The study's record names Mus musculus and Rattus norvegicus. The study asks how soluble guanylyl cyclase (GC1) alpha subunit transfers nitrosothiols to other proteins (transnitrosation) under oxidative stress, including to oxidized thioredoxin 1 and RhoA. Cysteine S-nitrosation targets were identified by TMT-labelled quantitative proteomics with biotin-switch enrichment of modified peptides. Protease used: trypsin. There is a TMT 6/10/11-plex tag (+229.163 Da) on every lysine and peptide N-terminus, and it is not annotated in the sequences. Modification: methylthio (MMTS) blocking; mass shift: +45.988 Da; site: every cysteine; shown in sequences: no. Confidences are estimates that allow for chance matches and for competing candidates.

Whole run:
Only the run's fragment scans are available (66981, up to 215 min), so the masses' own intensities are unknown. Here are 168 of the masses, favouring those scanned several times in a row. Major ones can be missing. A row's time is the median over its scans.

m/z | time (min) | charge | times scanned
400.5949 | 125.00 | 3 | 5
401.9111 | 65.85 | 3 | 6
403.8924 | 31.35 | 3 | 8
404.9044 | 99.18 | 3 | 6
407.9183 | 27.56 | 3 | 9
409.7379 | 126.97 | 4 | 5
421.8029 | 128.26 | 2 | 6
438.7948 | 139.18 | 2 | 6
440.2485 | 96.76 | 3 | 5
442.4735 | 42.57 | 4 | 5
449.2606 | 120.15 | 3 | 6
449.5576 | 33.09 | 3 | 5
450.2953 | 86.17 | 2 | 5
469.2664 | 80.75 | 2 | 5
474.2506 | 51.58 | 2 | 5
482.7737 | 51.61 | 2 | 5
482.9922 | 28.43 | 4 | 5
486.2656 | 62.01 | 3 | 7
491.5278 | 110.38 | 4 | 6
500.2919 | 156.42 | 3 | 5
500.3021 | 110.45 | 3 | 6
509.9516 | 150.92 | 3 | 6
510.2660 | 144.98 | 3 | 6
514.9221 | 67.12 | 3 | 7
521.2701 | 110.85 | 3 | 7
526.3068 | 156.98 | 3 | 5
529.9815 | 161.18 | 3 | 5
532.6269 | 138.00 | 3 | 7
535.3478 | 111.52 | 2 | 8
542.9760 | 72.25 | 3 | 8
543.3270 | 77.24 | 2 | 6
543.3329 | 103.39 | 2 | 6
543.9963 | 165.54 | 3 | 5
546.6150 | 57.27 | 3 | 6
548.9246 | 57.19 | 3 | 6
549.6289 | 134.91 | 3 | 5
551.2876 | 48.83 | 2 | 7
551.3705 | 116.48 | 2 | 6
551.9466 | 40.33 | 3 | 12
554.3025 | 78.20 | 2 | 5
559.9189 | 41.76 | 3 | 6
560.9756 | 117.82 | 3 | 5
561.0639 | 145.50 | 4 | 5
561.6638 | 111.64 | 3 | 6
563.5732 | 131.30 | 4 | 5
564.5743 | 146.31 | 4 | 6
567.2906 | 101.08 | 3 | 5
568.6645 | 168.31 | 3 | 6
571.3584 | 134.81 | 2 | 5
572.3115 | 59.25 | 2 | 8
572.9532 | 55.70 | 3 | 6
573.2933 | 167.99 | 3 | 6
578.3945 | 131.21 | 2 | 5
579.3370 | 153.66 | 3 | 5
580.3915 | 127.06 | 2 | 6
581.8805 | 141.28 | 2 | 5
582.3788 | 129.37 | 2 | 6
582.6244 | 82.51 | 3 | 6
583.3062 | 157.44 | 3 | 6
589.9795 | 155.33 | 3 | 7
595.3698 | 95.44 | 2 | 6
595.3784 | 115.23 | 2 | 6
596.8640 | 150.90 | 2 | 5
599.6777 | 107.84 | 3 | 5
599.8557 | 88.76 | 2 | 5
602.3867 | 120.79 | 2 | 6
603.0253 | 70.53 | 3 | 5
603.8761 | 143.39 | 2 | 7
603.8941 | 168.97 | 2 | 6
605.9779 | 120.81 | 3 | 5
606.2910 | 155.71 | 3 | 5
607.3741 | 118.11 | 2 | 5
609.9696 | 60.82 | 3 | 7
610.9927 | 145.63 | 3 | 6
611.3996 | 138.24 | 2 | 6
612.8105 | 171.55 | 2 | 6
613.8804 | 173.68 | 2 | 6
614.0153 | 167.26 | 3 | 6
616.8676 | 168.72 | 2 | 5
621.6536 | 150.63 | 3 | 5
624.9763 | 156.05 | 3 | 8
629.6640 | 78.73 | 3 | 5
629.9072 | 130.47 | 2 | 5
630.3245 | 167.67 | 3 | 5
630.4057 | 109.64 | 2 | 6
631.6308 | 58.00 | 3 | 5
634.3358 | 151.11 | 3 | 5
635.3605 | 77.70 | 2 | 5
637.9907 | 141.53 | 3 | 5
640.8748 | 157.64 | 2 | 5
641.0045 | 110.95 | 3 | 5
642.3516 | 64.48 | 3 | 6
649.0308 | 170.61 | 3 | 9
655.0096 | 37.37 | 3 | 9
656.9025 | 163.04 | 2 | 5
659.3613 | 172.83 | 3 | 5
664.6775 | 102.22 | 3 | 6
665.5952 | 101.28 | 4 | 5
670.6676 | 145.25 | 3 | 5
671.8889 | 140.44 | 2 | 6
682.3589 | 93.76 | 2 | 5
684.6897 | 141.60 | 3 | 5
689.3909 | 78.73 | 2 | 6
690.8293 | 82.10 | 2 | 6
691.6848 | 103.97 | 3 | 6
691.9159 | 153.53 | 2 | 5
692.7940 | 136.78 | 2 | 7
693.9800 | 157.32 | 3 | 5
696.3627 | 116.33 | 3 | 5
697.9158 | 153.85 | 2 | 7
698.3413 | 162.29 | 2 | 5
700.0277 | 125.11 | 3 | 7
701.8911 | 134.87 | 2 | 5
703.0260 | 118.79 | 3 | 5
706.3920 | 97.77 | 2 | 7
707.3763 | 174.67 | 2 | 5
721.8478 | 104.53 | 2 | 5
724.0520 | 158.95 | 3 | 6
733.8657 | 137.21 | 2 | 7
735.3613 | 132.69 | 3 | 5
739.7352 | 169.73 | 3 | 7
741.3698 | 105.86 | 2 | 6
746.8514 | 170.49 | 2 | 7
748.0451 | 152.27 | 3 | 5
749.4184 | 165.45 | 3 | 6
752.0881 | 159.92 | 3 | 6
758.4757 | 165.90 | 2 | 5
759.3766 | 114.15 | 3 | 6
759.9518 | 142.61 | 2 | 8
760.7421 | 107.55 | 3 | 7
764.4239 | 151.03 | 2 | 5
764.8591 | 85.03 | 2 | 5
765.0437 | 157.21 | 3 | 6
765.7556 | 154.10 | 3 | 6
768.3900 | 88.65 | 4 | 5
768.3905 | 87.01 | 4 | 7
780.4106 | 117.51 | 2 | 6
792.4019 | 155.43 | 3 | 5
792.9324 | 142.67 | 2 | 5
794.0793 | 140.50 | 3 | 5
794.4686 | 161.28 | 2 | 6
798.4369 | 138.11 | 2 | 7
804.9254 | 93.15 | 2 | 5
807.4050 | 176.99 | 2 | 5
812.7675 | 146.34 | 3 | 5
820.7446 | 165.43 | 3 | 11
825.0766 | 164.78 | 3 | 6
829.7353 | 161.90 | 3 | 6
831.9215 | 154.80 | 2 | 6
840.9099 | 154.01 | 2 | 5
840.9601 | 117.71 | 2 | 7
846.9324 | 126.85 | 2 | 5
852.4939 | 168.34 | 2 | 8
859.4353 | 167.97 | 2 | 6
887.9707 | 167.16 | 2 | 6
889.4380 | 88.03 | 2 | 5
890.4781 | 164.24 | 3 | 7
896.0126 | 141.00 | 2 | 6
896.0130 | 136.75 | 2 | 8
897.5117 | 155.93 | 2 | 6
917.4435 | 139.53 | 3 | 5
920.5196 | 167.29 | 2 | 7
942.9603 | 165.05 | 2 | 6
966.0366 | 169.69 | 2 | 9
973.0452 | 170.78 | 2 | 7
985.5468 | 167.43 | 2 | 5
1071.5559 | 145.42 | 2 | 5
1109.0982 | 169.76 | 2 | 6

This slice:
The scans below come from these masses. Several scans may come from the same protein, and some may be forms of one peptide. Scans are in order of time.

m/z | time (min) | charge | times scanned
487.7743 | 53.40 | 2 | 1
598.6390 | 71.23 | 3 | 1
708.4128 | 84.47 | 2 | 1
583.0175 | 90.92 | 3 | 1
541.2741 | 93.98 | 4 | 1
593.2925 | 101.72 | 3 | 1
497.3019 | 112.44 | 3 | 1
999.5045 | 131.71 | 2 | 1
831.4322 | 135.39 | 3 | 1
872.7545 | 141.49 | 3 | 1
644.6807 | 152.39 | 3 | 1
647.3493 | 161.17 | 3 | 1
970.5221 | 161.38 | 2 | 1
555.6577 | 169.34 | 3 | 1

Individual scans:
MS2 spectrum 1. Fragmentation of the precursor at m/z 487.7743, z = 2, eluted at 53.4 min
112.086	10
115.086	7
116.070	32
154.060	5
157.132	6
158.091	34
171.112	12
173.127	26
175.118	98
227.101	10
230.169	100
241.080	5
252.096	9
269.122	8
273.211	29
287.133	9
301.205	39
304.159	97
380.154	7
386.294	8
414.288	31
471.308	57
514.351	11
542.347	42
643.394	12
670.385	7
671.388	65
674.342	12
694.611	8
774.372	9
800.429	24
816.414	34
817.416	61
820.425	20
Sequences that fit:
1. ALGAEER [probable]
Protein: 5-formyltetrahydrofolate cyclo-ligase (Mthfs, A0ABK0LXC0, Rattus norvegicus)
Fragment assignments: y1 +R at 175.118, y2 +E at 304.159, y6 at 674.342, b1 +A at 301.205, b2 +L at 414.288, b3 +G at 471.308, b4 +A at 542.347, b5 +E at 671.388, b6 +E at 800.429, y1-NH3 at 158.091, y2-NH3 at 287.133, a1 at 273.211, a2 at 386.294, a4 at 514.351, a5 at 643.394, int(LG) at 171.112, imm. R-NH3 at 112.086, whole tag at 230.169

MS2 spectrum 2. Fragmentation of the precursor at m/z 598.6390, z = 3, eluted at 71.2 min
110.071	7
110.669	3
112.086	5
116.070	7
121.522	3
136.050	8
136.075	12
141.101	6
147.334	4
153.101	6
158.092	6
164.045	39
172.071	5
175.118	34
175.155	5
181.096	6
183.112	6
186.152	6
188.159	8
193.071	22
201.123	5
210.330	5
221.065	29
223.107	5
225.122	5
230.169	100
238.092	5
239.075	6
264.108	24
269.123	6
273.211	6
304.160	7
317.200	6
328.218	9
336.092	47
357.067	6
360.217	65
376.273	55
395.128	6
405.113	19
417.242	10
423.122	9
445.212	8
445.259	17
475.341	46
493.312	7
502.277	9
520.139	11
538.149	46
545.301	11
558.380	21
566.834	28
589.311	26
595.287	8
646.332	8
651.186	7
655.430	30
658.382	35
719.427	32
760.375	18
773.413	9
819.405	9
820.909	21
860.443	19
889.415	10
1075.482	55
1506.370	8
Sequences that fit:
1. SQGSGNEADPM[+15.9949]VK [confident]
Protein: SPATS2-like protein (Spats2l, Q5U2T3, Rattus norvegicus)
Fragment assignments: y1 +K at 376.273, y2 +V at 475.341, y4 +PM[+15.9949] at 719.427, y4++ at 360.217, b1 +S at 317.200, b2 +Q at 445.259, b3 +G at 502.277, b4 +S at 589.311, b5 +G at 646.332, b6 +N at 760.375, b7 +E at 889.415, b9 +AD at 1075.482, y3-CH4SO at 558.380, y4-CH4SO at 655.430, y4-CH4SO++ at 328.218, whole tag at 230.169

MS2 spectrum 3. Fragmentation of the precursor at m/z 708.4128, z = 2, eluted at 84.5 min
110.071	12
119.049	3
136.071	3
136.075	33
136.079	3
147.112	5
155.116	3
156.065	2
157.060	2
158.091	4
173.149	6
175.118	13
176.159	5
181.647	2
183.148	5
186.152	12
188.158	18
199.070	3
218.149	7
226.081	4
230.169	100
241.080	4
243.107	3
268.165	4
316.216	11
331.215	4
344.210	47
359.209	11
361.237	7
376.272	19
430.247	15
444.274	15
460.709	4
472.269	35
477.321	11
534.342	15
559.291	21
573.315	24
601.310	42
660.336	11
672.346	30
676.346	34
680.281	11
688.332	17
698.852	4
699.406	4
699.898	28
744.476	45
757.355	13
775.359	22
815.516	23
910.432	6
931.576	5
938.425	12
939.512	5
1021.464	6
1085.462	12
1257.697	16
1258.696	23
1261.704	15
Sequences that fit:
1. NQEAPLGTK [confident]
Protein: SPATS2-like protein (Spats2l, Q5U2T3, Rattus norvegicus)
Fragment assignments: y1 +K at 376.272, y2 +T at 477.321, y3 +G at 534.342, y5 +PL at 744.476, y6 +A at 815.516, b1 +N at 344.210, b2 +Q at 472.269, b3 +E at 601.310, b4 +A at 672.346, b7 +PLG at 939.512, a1 at 316.216, a2 at 444.274, a3 at 573.315, p-H2O++ at 699.406, p-NH3++ at 699.898, int(PLG) at 268.165, whole tag at 230.169

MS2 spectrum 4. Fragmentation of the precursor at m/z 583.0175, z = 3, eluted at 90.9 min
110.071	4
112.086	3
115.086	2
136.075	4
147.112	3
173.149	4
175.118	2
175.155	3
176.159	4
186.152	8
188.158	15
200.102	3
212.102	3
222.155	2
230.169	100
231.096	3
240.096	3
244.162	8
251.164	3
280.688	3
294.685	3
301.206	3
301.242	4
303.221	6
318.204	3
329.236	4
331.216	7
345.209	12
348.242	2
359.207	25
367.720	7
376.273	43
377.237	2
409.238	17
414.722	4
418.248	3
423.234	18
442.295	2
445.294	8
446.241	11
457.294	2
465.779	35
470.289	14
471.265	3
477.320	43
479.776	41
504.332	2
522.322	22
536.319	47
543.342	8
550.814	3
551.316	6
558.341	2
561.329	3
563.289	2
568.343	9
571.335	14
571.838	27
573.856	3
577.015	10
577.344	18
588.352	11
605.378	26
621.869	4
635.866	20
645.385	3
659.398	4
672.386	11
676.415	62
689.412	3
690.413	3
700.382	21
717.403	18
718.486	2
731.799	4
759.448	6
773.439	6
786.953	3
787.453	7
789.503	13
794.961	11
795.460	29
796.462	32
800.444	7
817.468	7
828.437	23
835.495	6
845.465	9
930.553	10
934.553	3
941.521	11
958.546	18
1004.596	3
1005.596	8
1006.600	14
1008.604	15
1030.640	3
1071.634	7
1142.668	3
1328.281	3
Sequences that fit:
1. TRTEQLIAQTK [confident]
Protein: Neurolysin, mitochondrial (Nln, P42676, Rattus norvegicus)
Fragment assignments: y1 +K at 376.273, y2 +T at 477.320, y3 +Q at 605.378, y4 +A at 676.415, y5 +I at 789.503, y7 +QL at 1030.640, b1 +T at 331.216, b2++ +R at 244.162, b3++ +T at 294.685, b4 +E at 717.403, b4++ at 359.207, b5 +Q at 845.465, b5++ at 423.234, b6 +L at 958.546, b6++ at 479.776, b7 +I at 1071.634, b7++ at 536.319, b8 +A at 1142.668, b8++ at 571.838, b9++ +Q at 635.866, y3-NH3 at 588.352, y9-H2O++ at 621.869, b2-NH3 at 470.289, b3-NH3 at 571.335, b4-NH3 at 700.382, b5-NH3 at 828.437, b5-NH3++ at 414.722, b6-NH3 at 941.521, b6-NH3++ at 471.265, a1 at 303.221, a4 at 689.412, a5 at 817.468, a6 at 930.553, p-H2O+++ at 577.015, p-NH3+++ at 577.344, int(AQ) at 200.102, int(TE) at 231.096, imm. R-NH3 at 112.086, whole tag at 230.169

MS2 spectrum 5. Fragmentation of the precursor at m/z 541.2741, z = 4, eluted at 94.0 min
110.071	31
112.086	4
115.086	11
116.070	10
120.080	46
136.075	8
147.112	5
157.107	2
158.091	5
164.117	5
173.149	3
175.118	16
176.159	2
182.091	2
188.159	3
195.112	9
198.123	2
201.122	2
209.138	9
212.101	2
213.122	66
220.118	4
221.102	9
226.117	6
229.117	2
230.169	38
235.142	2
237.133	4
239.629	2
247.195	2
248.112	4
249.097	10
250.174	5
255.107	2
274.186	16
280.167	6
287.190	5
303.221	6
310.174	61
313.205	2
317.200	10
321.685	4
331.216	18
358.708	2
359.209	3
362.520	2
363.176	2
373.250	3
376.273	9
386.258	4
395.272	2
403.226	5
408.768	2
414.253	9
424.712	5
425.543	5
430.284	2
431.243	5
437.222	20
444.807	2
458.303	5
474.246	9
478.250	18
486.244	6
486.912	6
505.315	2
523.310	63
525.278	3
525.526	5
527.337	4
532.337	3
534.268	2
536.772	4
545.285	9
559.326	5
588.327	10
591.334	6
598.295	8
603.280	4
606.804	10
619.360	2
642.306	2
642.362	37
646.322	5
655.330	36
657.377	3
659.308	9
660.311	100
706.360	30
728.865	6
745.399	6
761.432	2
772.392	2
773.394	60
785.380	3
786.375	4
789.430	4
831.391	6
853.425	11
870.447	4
Sequences that fit:
1. TM[+15.9949]LDFPQHVSSDREVR [confident]
Protein: Neurolysin, mitochondrial (Nln, P42676, Rattus norvegicus)
Fragment assignments: y1 +R at 175.118, y2 +V at 274.186, y3 +E at 403.226, y4 +R at 559.326, y4++ at 280.167, y7++ +SSD at 424.712, y8++ +V at 474.246, y10++ +QH at 606.804, y11++ +P at 655.330, y11+++ at 437.222, y12++ +F at 728.865, y12+++ at 486.244, y13++ +D at 786.375, b1 +T at 331.216, b2 +M[+15.9949] at 478.250, b3 +L at 591.334, b4 +D at 706.360, b5 +F at 853.425, y1-H2O at 157.107, y1-NH3 at 158.091, y7-NH3 at 831.391, y10-NH3++ at 598.295, y11-H2O++ at 646.322, b2-CH4SO at 414.253, b3-CH4SO at 527.337, b4-CH4SO at 642.362, b5-CH4SO at 789.430, a1 at 303.221, p-CH4SO++++ at 525.278, p-H2O++++ at 536.772, int(PQH) at 363.176, imm. H at 110.071, imm. R-NH3 at 112.086, imm. F at 120.080, whole tag at 230.169, p-CH4SO++++ iso1 at 525.526
Another precursor seems to contribute: SNNDIPPP (2+), giving y1 at 116.070, y2 at 213.122, y3 at 310.174, b2 at 431.243, b3 at 545.285, b4 at 660.311, b5 at 773.394, b6 at 870.447

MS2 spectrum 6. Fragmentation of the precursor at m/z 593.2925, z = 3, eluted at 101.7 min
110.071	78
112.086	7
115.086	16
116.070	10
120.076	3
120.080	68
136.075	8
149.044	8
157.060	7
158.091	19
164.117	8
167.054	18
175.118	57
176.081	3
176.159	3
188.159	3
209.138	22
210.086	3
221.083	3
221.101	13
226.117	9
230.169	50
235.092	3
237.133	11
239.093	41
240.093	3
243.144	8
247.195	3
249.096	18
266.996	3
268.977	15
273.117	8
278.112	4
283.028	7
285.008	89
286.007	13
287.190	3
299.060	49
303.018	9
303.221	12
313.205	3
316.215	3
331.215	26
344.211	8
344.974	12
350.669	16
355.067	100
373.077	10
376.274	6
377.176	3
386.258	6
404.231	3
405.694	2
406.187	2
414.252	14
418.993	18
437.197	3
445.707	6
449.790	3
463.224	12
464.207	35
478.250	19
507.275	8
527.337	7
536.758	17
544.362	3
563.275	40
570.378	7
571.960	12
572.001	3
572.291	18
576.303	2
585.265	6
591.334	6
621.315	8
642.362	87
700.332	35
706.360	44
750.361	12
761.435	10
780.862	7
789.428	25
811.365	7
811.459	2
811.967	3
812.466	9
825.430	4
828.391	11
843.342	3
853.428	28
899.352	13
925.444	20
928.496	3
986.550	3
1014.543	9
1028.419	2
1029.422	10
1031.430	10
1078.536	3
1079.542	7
Against scan 5, the neutral mass is about 384.21 Da lighter. The peaks in common include that scan's b1, b2, b3, b4, b5 and y1. Shifted by that mass, divided by the ion's charge: that scan's y11++ to 463.224 (y8++ here), y12++ to 536.758 (y9++ here).
Sequences that fit:
1. TM[+15.9949]LDFPQHVSSDR [confident]
Protein: Neurolysin, mitochondrial (Nln, P42676, Rattus norvegicus)
Fragment assignments: y1 +R at 175.118, y3 +SD at 377.176, y4 +S at 464.207, y5 +V at 563.275, y6 +H at 700.332, y6++ at 350.669, y7 +Q at 828.391, y8 +P at 925.444, y8++ at 463.224, y9++ +F at 536.758, b1 +T at 331.215, b2 +M[+15.9949] at 478.250, b3 +L at 591.334, b4 +D at 706.360, b5 +F at 853.428, b7 +PQ at 1078.536, y1-NH3 at 158.091, y2-NH3 at 273.117, y7-NH3 at 811.365, y7-H2O++ at 405.694, y7-NH3++ at 406.187, y10-H2O++ at 585.265, b2-CH4SO at 414.252, b3-CH4SO at 527.337, b4-CH4SO at 642.362, b5-CH4SO at 789.428, b7-CH4SO at 1014.543, a1 at 303.221, a5 at 825.430, p-CH4SO+++ at 571.960, imm. H at 110.071, imm. R-NH3 at 112.086, imm. F at 120.080, whole tag at 230.169, p-CH4SO+++ iso1 at 572.291

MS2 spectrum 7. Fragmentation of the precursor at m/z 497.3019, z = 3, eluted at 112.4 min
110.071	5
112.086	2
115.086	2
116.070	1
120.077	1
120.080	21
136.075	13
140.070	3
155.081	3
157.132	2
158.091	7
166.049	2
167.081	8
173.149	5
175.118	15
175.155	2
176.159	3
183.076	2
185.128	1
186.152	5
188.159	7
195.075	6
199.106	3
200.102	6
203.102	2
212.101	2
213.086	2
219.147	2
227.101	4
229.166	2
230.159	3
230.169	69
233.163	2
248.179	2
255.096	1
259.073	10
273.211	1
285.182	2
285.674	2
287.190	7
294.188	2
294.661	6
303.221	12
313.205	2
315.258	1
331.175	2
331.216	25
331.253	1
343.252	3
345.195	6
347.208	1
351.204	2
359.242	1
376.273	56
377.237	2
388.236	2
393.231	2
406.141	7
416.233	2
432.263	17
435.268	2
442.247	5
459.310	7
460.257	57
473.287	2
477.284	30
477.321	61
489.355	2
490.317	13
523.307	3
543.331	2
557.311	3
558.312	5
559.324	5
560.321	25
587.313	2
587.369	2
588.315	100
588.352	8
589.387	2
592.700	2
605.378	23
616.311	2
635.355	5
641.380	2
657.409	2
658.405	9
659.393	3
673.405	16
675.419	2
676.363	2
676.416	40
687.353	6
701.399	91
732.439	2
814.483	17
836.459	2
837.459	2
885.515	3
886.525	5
Against scan 4, the neutral mass is about 257.15 Da lighter. The peaks in common include scan 4's b1, y1, y2, y3 and y4. Shifted by that mass: that scan's b4 to 460.257 (b2 here), b5 to 588.315 (b3 here), b6 to 701.399 (b4 here), b7 to 814.483 (b5 here), b8 to 885.515 (b6 here).
Sequences that fit:
1. TEQLIAQTK [confident]
Protein: Neurolysin, mitochondrial (Nln, P42676, Rattus norvegicus)
Fragment assignments: y1 +K at 376.273, y2 +T at 477.321, y3 +Q at 605.378, y4 +A at 676.416, b1 +T at 331.216, b2 +E at 460.257, b3 +Q at 588.315, b4 +L at 701.399, b5 +I at 814.483, b6 +A at 885.515, y2-H2O at 459.310, y2-H2O++ at 230.159, y3-H2O at 587.369, y3-NH3 at 588.352, y3-H2O++ at 294.188, y4-H2O at 658.405, y4-NH3 at 659.393, b2-H2O at 442.247, a1 at 303.221, a2 at 432.263, a3 at 560.321, a4 at 673.405, int(IA-CO) at 157.132, int(IA) at 185.128, int(AQ) at 200.102, whole tag at 230.169

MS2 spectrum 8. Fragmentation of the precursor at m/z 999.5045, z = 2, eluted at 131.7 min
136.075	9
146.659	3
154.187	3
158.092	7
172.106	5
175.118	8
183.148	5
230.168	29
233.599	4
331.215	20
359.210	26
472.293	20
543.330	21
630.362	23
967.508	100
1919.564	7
Sequences that fit:
1. ELASPLQAM[+15.9949]SSYTAAGR [probable]
Protein: Neurolysin, mitochondrial (Nln, P42676, Rattus norvegicus)
Fragment assignments: y1 +R at 175.118, b1 +E at 359.210, b2 +L at 472.293, b3 +A at 543.330, b4 +S at 630.362, y1-NH3 at 158.092, a1 at 331.215, p-CH4SO++ at 967.508, imm. Y at 136.075, whole tag at 230.168

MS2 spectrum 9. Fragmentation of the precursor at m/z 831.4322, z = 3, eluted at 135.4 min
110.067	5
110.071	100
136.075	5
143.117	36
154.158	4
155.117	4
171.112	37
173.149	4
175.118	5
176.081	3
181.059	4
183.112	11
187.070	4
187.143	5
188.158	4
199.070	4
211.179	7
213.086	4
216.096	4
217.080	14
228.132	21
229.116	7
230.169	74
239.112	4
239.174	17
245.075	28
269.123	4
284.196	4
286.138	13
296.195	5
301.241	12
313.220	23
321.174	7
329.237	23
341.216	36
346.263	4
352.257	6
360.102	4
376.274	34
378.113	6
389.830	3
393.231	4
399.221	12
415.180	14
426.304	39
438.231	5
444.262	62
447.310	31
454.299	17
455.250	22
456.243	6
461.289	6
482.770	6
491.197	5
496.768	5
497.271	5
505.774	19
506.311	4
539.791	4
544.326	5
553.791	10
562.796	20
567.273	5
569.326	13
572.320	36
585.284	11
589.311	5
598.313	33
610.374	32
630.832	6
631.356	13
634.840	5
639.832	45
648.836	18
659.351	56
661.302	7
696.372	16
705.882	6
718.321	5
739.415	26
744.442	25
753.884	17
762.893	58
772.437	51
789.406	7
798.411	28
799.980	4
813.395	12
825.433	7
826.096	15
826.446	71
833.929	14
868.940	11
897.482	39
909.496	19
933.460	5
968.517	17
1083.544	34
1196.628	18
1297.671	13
Sequences that fit:
1. VDQSLHTNATLDAASEYAK [confident]
Protein: Neurolysin, mitochondrial (Nln, P42676, Rattus norvegicus)
Fragment assignments: y1 +K at 376.274, y2 +A at 447.310, y3 +Y at 610.374, y4 +E at 739.415, y5 +S at 826.446, y6 +A at 897.482, y7 +A at 968.517, y8 +D at 1083.544, y9 +L at 1196.628, y10 +T at 1297.671, b1 +V at 329.237, b2 +D at 444.262, b3 +Q at 572.320, b4 +S at 659.351, b5 +L at 772.437, b6 +H at 909.496, b6++ at 455.250, b7++ +T at 505.774, b8++ +N at 562.796, b9++ +A at 598.313, b10++ +T at 648.836, b12++ +LD at 762.893, b13++ +A at 798.411, b14++ +A at 833.929, b7-H2O++ at 496.768, b8-H2O++ at 553.791, b9-H2O++ at 589.311, b10-H2O++ at 639.832, b11-H2O++ at 696.372, b12-H2O++ at 753.884, b13-H2O++ at 789.406, b16-NH3++ at 933.460, a1 at 301.241, a3 at 544.326, a4 at 631.356, a5 at 744.442, p-H2O+++ at 825.433, int(DA) at 187.070, int(SE-H2O) at 199.070, int(QS) at 216.096, int(SE) at 217.080, int(LD) at 229.116, int(HT) at 239.112, imm. H at 110.071, imm. Y at 136.075, whole tag at 230.169, b7-H2O++ iso1 at 497.271

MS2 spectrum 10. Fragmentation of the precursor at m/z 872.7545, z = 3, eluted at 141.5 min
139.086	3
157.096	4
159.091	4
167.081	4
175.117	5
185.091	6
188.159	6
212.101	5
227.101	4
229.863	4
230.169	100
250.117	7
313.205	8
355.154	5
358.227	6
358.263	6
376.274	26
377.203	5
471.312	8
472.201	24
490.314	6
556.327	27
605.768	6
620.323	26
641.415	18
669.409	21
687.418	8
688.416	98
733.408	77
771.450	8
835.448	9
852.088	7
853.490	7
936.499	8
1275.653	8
Sequences that fit:
1. M[+15.9949]VSGLPSTADACQQTM[+15.9949]PTNK [probable]
Protein: SPATS2-like protein (Spats2l, Q5U2T3, Rattus norvegicus)
Fragment assignments: y1 +K at 376.274, y2 +N at 490.314, y4 +PT at 688.416, y5 +M[+15.9949] at 835.448, y6 +T at 936.499, b1 +M[+15.9949] at 377.203, b4 +VSG at 620.323, b5 +L at 733.408, b11 at 1275.653, y1-H2O at 358.263, y5-CH4SO at 771.450, b4-CH4SO at 556.327, b5-CH4SO at 669.409, b7-CH4SO at 853.490, int(PS-CO) at 157.096, int(PS-H2O) at 167.081, int(PS) at 185.091, int(PSTAD) at 472.201, whole tag at 230.169

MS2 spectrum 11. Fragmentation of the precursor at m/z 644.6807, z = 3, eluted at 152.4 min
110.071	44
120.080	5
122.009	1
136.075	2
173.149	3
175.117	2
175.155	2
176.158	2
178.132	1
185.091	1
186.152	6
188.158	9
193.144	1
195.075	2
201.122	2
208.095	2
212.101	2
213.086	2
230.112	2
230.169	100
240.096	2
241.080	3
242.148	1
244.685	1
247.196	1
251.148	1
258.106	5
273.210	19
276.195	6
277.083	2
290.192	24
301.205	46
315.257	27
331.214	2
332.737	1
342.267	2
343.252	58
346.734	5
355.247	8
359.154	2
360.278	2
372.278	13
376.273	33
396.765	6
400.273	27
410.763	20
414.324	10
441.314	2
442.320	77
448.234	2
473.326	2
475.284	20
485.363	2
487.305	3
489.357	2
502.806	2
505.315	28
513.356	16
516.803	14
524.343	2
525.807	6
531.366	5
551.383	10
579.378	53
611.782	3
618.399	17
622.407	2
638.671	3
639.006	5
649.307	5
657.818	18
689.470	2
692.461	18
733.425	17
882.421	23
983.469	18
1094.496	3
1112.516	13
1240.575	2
Sequences that fit:
1. IVHLQETCDLEK [confident]
Protein: Neurolysin, mitochondrial (Nln, P42676, Rattus norvegicus)
Fragment assignments: y1 +K at 376.273, y2 +E at 505.315, y3 +L at 618.399, y4 +D at 733.425, y5 +C at 882.421, y6 +T at 983.469, y7 +E at 1112.516, y8 +Q at 1240.575, b1 +I at 343.252, b2 +V at 442.320, b3 +H at 579.378, b3++ at 290.192, b4 +L at 692.461, b4++ at 346.734, b5++ +Q at 410.763, b6++ +E at 475.284, b7++ +T at 525.807, b9++ +CD at 657.818, y2-H2O at 487.305, y7-H2O at 1094.496, y8-H2O++ at 611.782, b7-H2O++ at 516.803, b9-NH3++ at 649.307, a1 at 315.257, a2 at 414.324, a3 at 551.383, p-H2O+++ at 638.671, p-NH3+++ at 639.006, int(QE-CO) at 230.112, int(QE-H2O) at 240.096, int(LQ) at 242.148, int(HL) at 251.148, int(QE) at 258.106, int(QET) at 359.154, imm. H at 110.071, whole tag at 230.169

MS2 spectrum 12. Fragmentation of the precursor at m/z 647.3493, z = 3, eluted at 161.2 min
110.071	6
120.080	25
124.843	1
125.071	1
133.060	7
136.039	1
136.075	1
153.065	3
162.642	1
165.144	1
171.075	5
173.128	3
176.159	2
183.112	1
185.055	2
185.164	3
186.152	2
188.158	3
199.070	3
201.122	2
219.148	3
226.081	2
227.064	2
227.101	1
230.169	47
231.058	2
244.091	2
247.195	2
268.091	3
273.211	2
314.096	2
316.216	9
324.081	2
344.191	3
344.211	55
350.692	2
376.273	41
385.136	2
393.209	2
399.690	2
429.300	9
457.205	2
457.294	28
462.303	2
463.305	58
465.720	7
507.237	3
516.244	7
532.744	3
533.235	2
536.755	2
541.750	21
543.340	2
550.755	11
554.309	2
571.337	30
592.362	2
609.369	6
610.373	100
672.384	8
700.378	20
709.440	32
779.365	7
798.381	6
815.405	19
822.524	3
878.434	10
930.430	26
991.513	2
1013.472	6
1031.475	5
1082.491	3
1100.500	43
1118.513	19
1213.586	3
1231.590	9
Sequences that fit:
1. NLNEDDTSLVFSK [confident]
Protein: Neurolysin, mitochondrial (Nln, P42676, Rattus norvegicus)
Fragment assignments: y1 +K at 376.273, y2 +S at 463.305, y3 +F at 610.373, y4 +V at 709.440, y5 +L at 822.524, b1 +N at 344.211, b2 +L at 457.294, b3 +N at 571.337, b4 +E at 700.378, b5 +D at 815.405, b6 +D at 930.430, b7 +T at 1031.475, b8 +S at 1118.513, b9 +L at 1231.590, y3-H2O at 592.362, b3-NH3 at 554.309, b5-NH3 at 798.381, b7-H2O at 1013.472, b8-H2O at 1100.500, b9-H2O at 1213.586, a1 at 316.216, a2 at 429.300, a3 at 543.340, a4 at 672.384, int(SL-CO) at 173.128, int(SL-H2O) at 183.112, int(SL) at 201.122, int(NE-H2O) at 226.081, int(DD) at 231.058, int(NE) at 244.091, imm. F at 120.080, whole tag at 230.169

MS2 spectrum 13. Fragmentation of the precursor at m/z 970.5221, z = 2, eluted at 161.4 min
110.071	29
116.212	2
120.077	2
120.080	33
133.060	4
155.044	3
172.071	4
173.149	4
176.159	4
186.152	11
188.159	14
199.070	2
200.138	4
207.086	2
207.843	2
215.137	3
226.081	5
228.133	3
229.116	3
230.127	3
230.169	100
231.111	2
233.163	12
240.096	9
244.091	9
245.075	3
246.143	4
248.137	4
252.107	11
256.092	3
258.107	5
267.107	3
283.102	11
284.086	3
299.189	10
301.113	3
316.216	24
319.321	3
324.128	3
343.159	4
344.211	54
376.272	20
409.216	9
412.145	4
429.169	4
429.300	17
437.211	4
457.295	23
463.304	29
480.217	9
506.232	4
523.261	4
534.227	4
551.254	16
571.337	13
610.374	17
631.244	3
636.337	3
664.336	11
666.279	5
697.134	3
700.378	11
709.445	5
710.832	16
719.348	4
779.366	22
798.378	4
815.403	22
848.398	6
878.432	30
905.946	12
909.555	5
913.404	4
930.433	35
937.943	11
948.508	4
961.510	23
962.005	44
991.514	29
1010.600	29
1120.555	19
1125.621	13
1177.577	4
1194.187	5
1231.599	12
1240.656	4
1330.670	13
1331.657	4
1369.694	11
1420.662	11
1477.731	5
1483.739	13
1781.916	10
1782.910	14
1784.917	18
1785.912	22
Same neutral mass as scan 12, at another charge and at about the same time. Recurring here: scan 12's b4, b5, b6, b9, y1, y2, y3 and y4.
Sequences that fit:
1. NLNEDDTSLVFSK [confident]
Protein: Neurolysin, mitochondrial (Nln, P42676, Rattus norvegicus)
Fragment assignments: y1 +K at 376.272, y2 +S at 463.304, y3 +F at 610.374, y4 +V at 709.445, y6 +SL at 909.555, y7 +T at 1010.600, y8 +D at 1125.621, y9 +D at 1240.656, y10 +E at 1369.694, y11 +N at 1483.739, b1 +N at 344.211, b2 +L at 457.295, b3 +N at 571.337, b4 +E at 700.378, b5 +D at 815.403, b6 +D at 930.433, b9 +TSL at 1231.599, b10 +V at 1330.670, b11 +F at 1477.731, b5-NH3 at 798.378, b6-NH3 at 913.404, a1 at 316.216, a2 at 429.300, p-H2O++ at 961.510, p-NH3++ at 962.005, int(LN-CO) at 200.138, int(NE-H2O) at 226.081, int(LN) at 228.133, int(NE) at 244.091, int(ED) at 245.075, imm. F at 120.080, whole tag at 230.169

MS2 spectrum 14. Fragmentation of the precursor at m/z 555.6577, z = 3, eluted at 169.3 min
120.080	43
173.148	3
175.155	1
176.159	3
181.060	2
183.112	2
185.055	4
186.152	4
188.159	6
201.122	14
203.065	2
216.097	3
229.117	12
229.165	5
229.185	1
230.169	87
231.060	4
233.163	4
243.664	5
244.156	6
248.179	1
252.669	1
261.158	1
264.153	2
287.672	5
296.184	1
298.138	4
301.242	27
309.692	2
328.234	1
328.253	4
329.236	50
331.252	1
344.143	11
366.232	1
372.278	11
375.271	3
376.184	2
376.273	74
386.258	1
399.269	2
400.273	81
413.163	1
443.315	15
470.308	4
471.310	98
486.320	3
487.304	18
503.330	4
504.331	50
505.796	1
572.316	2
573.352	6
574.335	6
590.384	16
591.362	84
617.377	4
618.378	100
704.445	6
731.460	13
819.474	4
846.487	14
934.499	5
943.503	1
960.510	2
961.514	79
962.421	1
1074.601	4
Sequences that fit:
1. VAAFLDDLSQK [confident]
Protein: Neurolysin, mitochondrial (Nln, P42676, Rattus norvegicus)
Fragment assignments: y1 +K at 376.273, y2 +Q at 504.331, y2++ at 252.669, y3 +S at 591.362, y3++ at 296.184, y4 +L at 704.445, y5 +D at 819.474, y6 +D at 934.499, b1 +V at 329.236, b2 +A at 400.273, b3 +A at 471.310, b4 +F at 618.378, b5 +L at 731.460, b6 +D at 846.487, b7 +D at 961.514, b8 +L at 1074.601, y2-H2O at 486.320, y2-NH3 at 487.304, y2-NH3++ at 244.156, y3-H2O at 573.352, y3-NH3 at 574.335, y3-NH3++ at 287.672, b7-H2O at 943.503, a1 at 301.242, a2 at 372.278, a3 at 443.315, a4 at 590.384, int(LS-H2O) at 183.112, int(LS) at 201.122, int(DD-CO) at 203.065, int(SQ) at 216.097, int(LD) at 229.117, int(DD) at 231.060, int(FL-CO) at 233.163, int(FL) at 261.158, int(LDD) at 344.143, int(FLD) at 376.184, imm. F at 120.080, whole tag at 230.169

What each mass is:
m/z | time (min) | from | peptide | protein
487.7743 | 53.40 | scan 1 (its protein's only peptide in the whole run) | ALGAEER | Mthfs (rests on one peptide)
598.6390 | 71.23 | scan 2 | SQGSGNEADPM[+15.9949]VK | Spats2l
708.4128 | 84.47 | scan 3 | NQEAPLGTK | Spats2l
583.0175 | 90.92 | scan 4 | TRTEQLIAQTK | Nln
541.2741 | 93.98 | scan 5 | TM[+15.9949]LDFPQHVSSDREVR | Nln
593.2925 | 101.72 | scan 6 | TM[+15.9949]LDFPQHVSSDR | Nln
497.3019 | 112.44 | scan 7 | TEQLIAQTK | Nln
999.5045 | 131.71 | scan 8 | ELASPLQAM[+15.9949]SSYTAAGR | Nln
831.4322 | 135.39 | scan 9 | VDQSLHTNATLDAASEYAK | Nln
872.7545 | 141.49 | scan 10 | M[+15.9949]VSGLPSTADACQQTM[+15.9949]PTNK | Spats2l
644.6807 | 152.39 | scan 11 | IVHLQETCDLEK | Nln
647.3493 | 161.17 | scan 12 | NLNEDDTSLVFSK | Nln
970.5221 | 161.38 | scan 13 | NLNEDDTSLVFSK | Nln
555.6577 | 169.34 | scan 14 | VAAFLDDLSQK | Nln

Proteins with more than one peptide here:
- Scans 2, 3 and 10: 3 peptides of SPATS2-like protein (Spats2l, Q5U2T3, Rattus norvegicus). These scans cover residues 407-426, 452-464 and 489-497 of its 558 residues.
- Scans 4, 5, 6, 7, 8, 9, 11, 12, 13 and 14: 9 peptides of Neurolysin, mitochondrial (Nln, P42676, Rattus norvegicus). These scans cover residues 29-45, 59-69, 104-119, 146-157, 205-217, 315-325 and 584-602 of its 704 residues.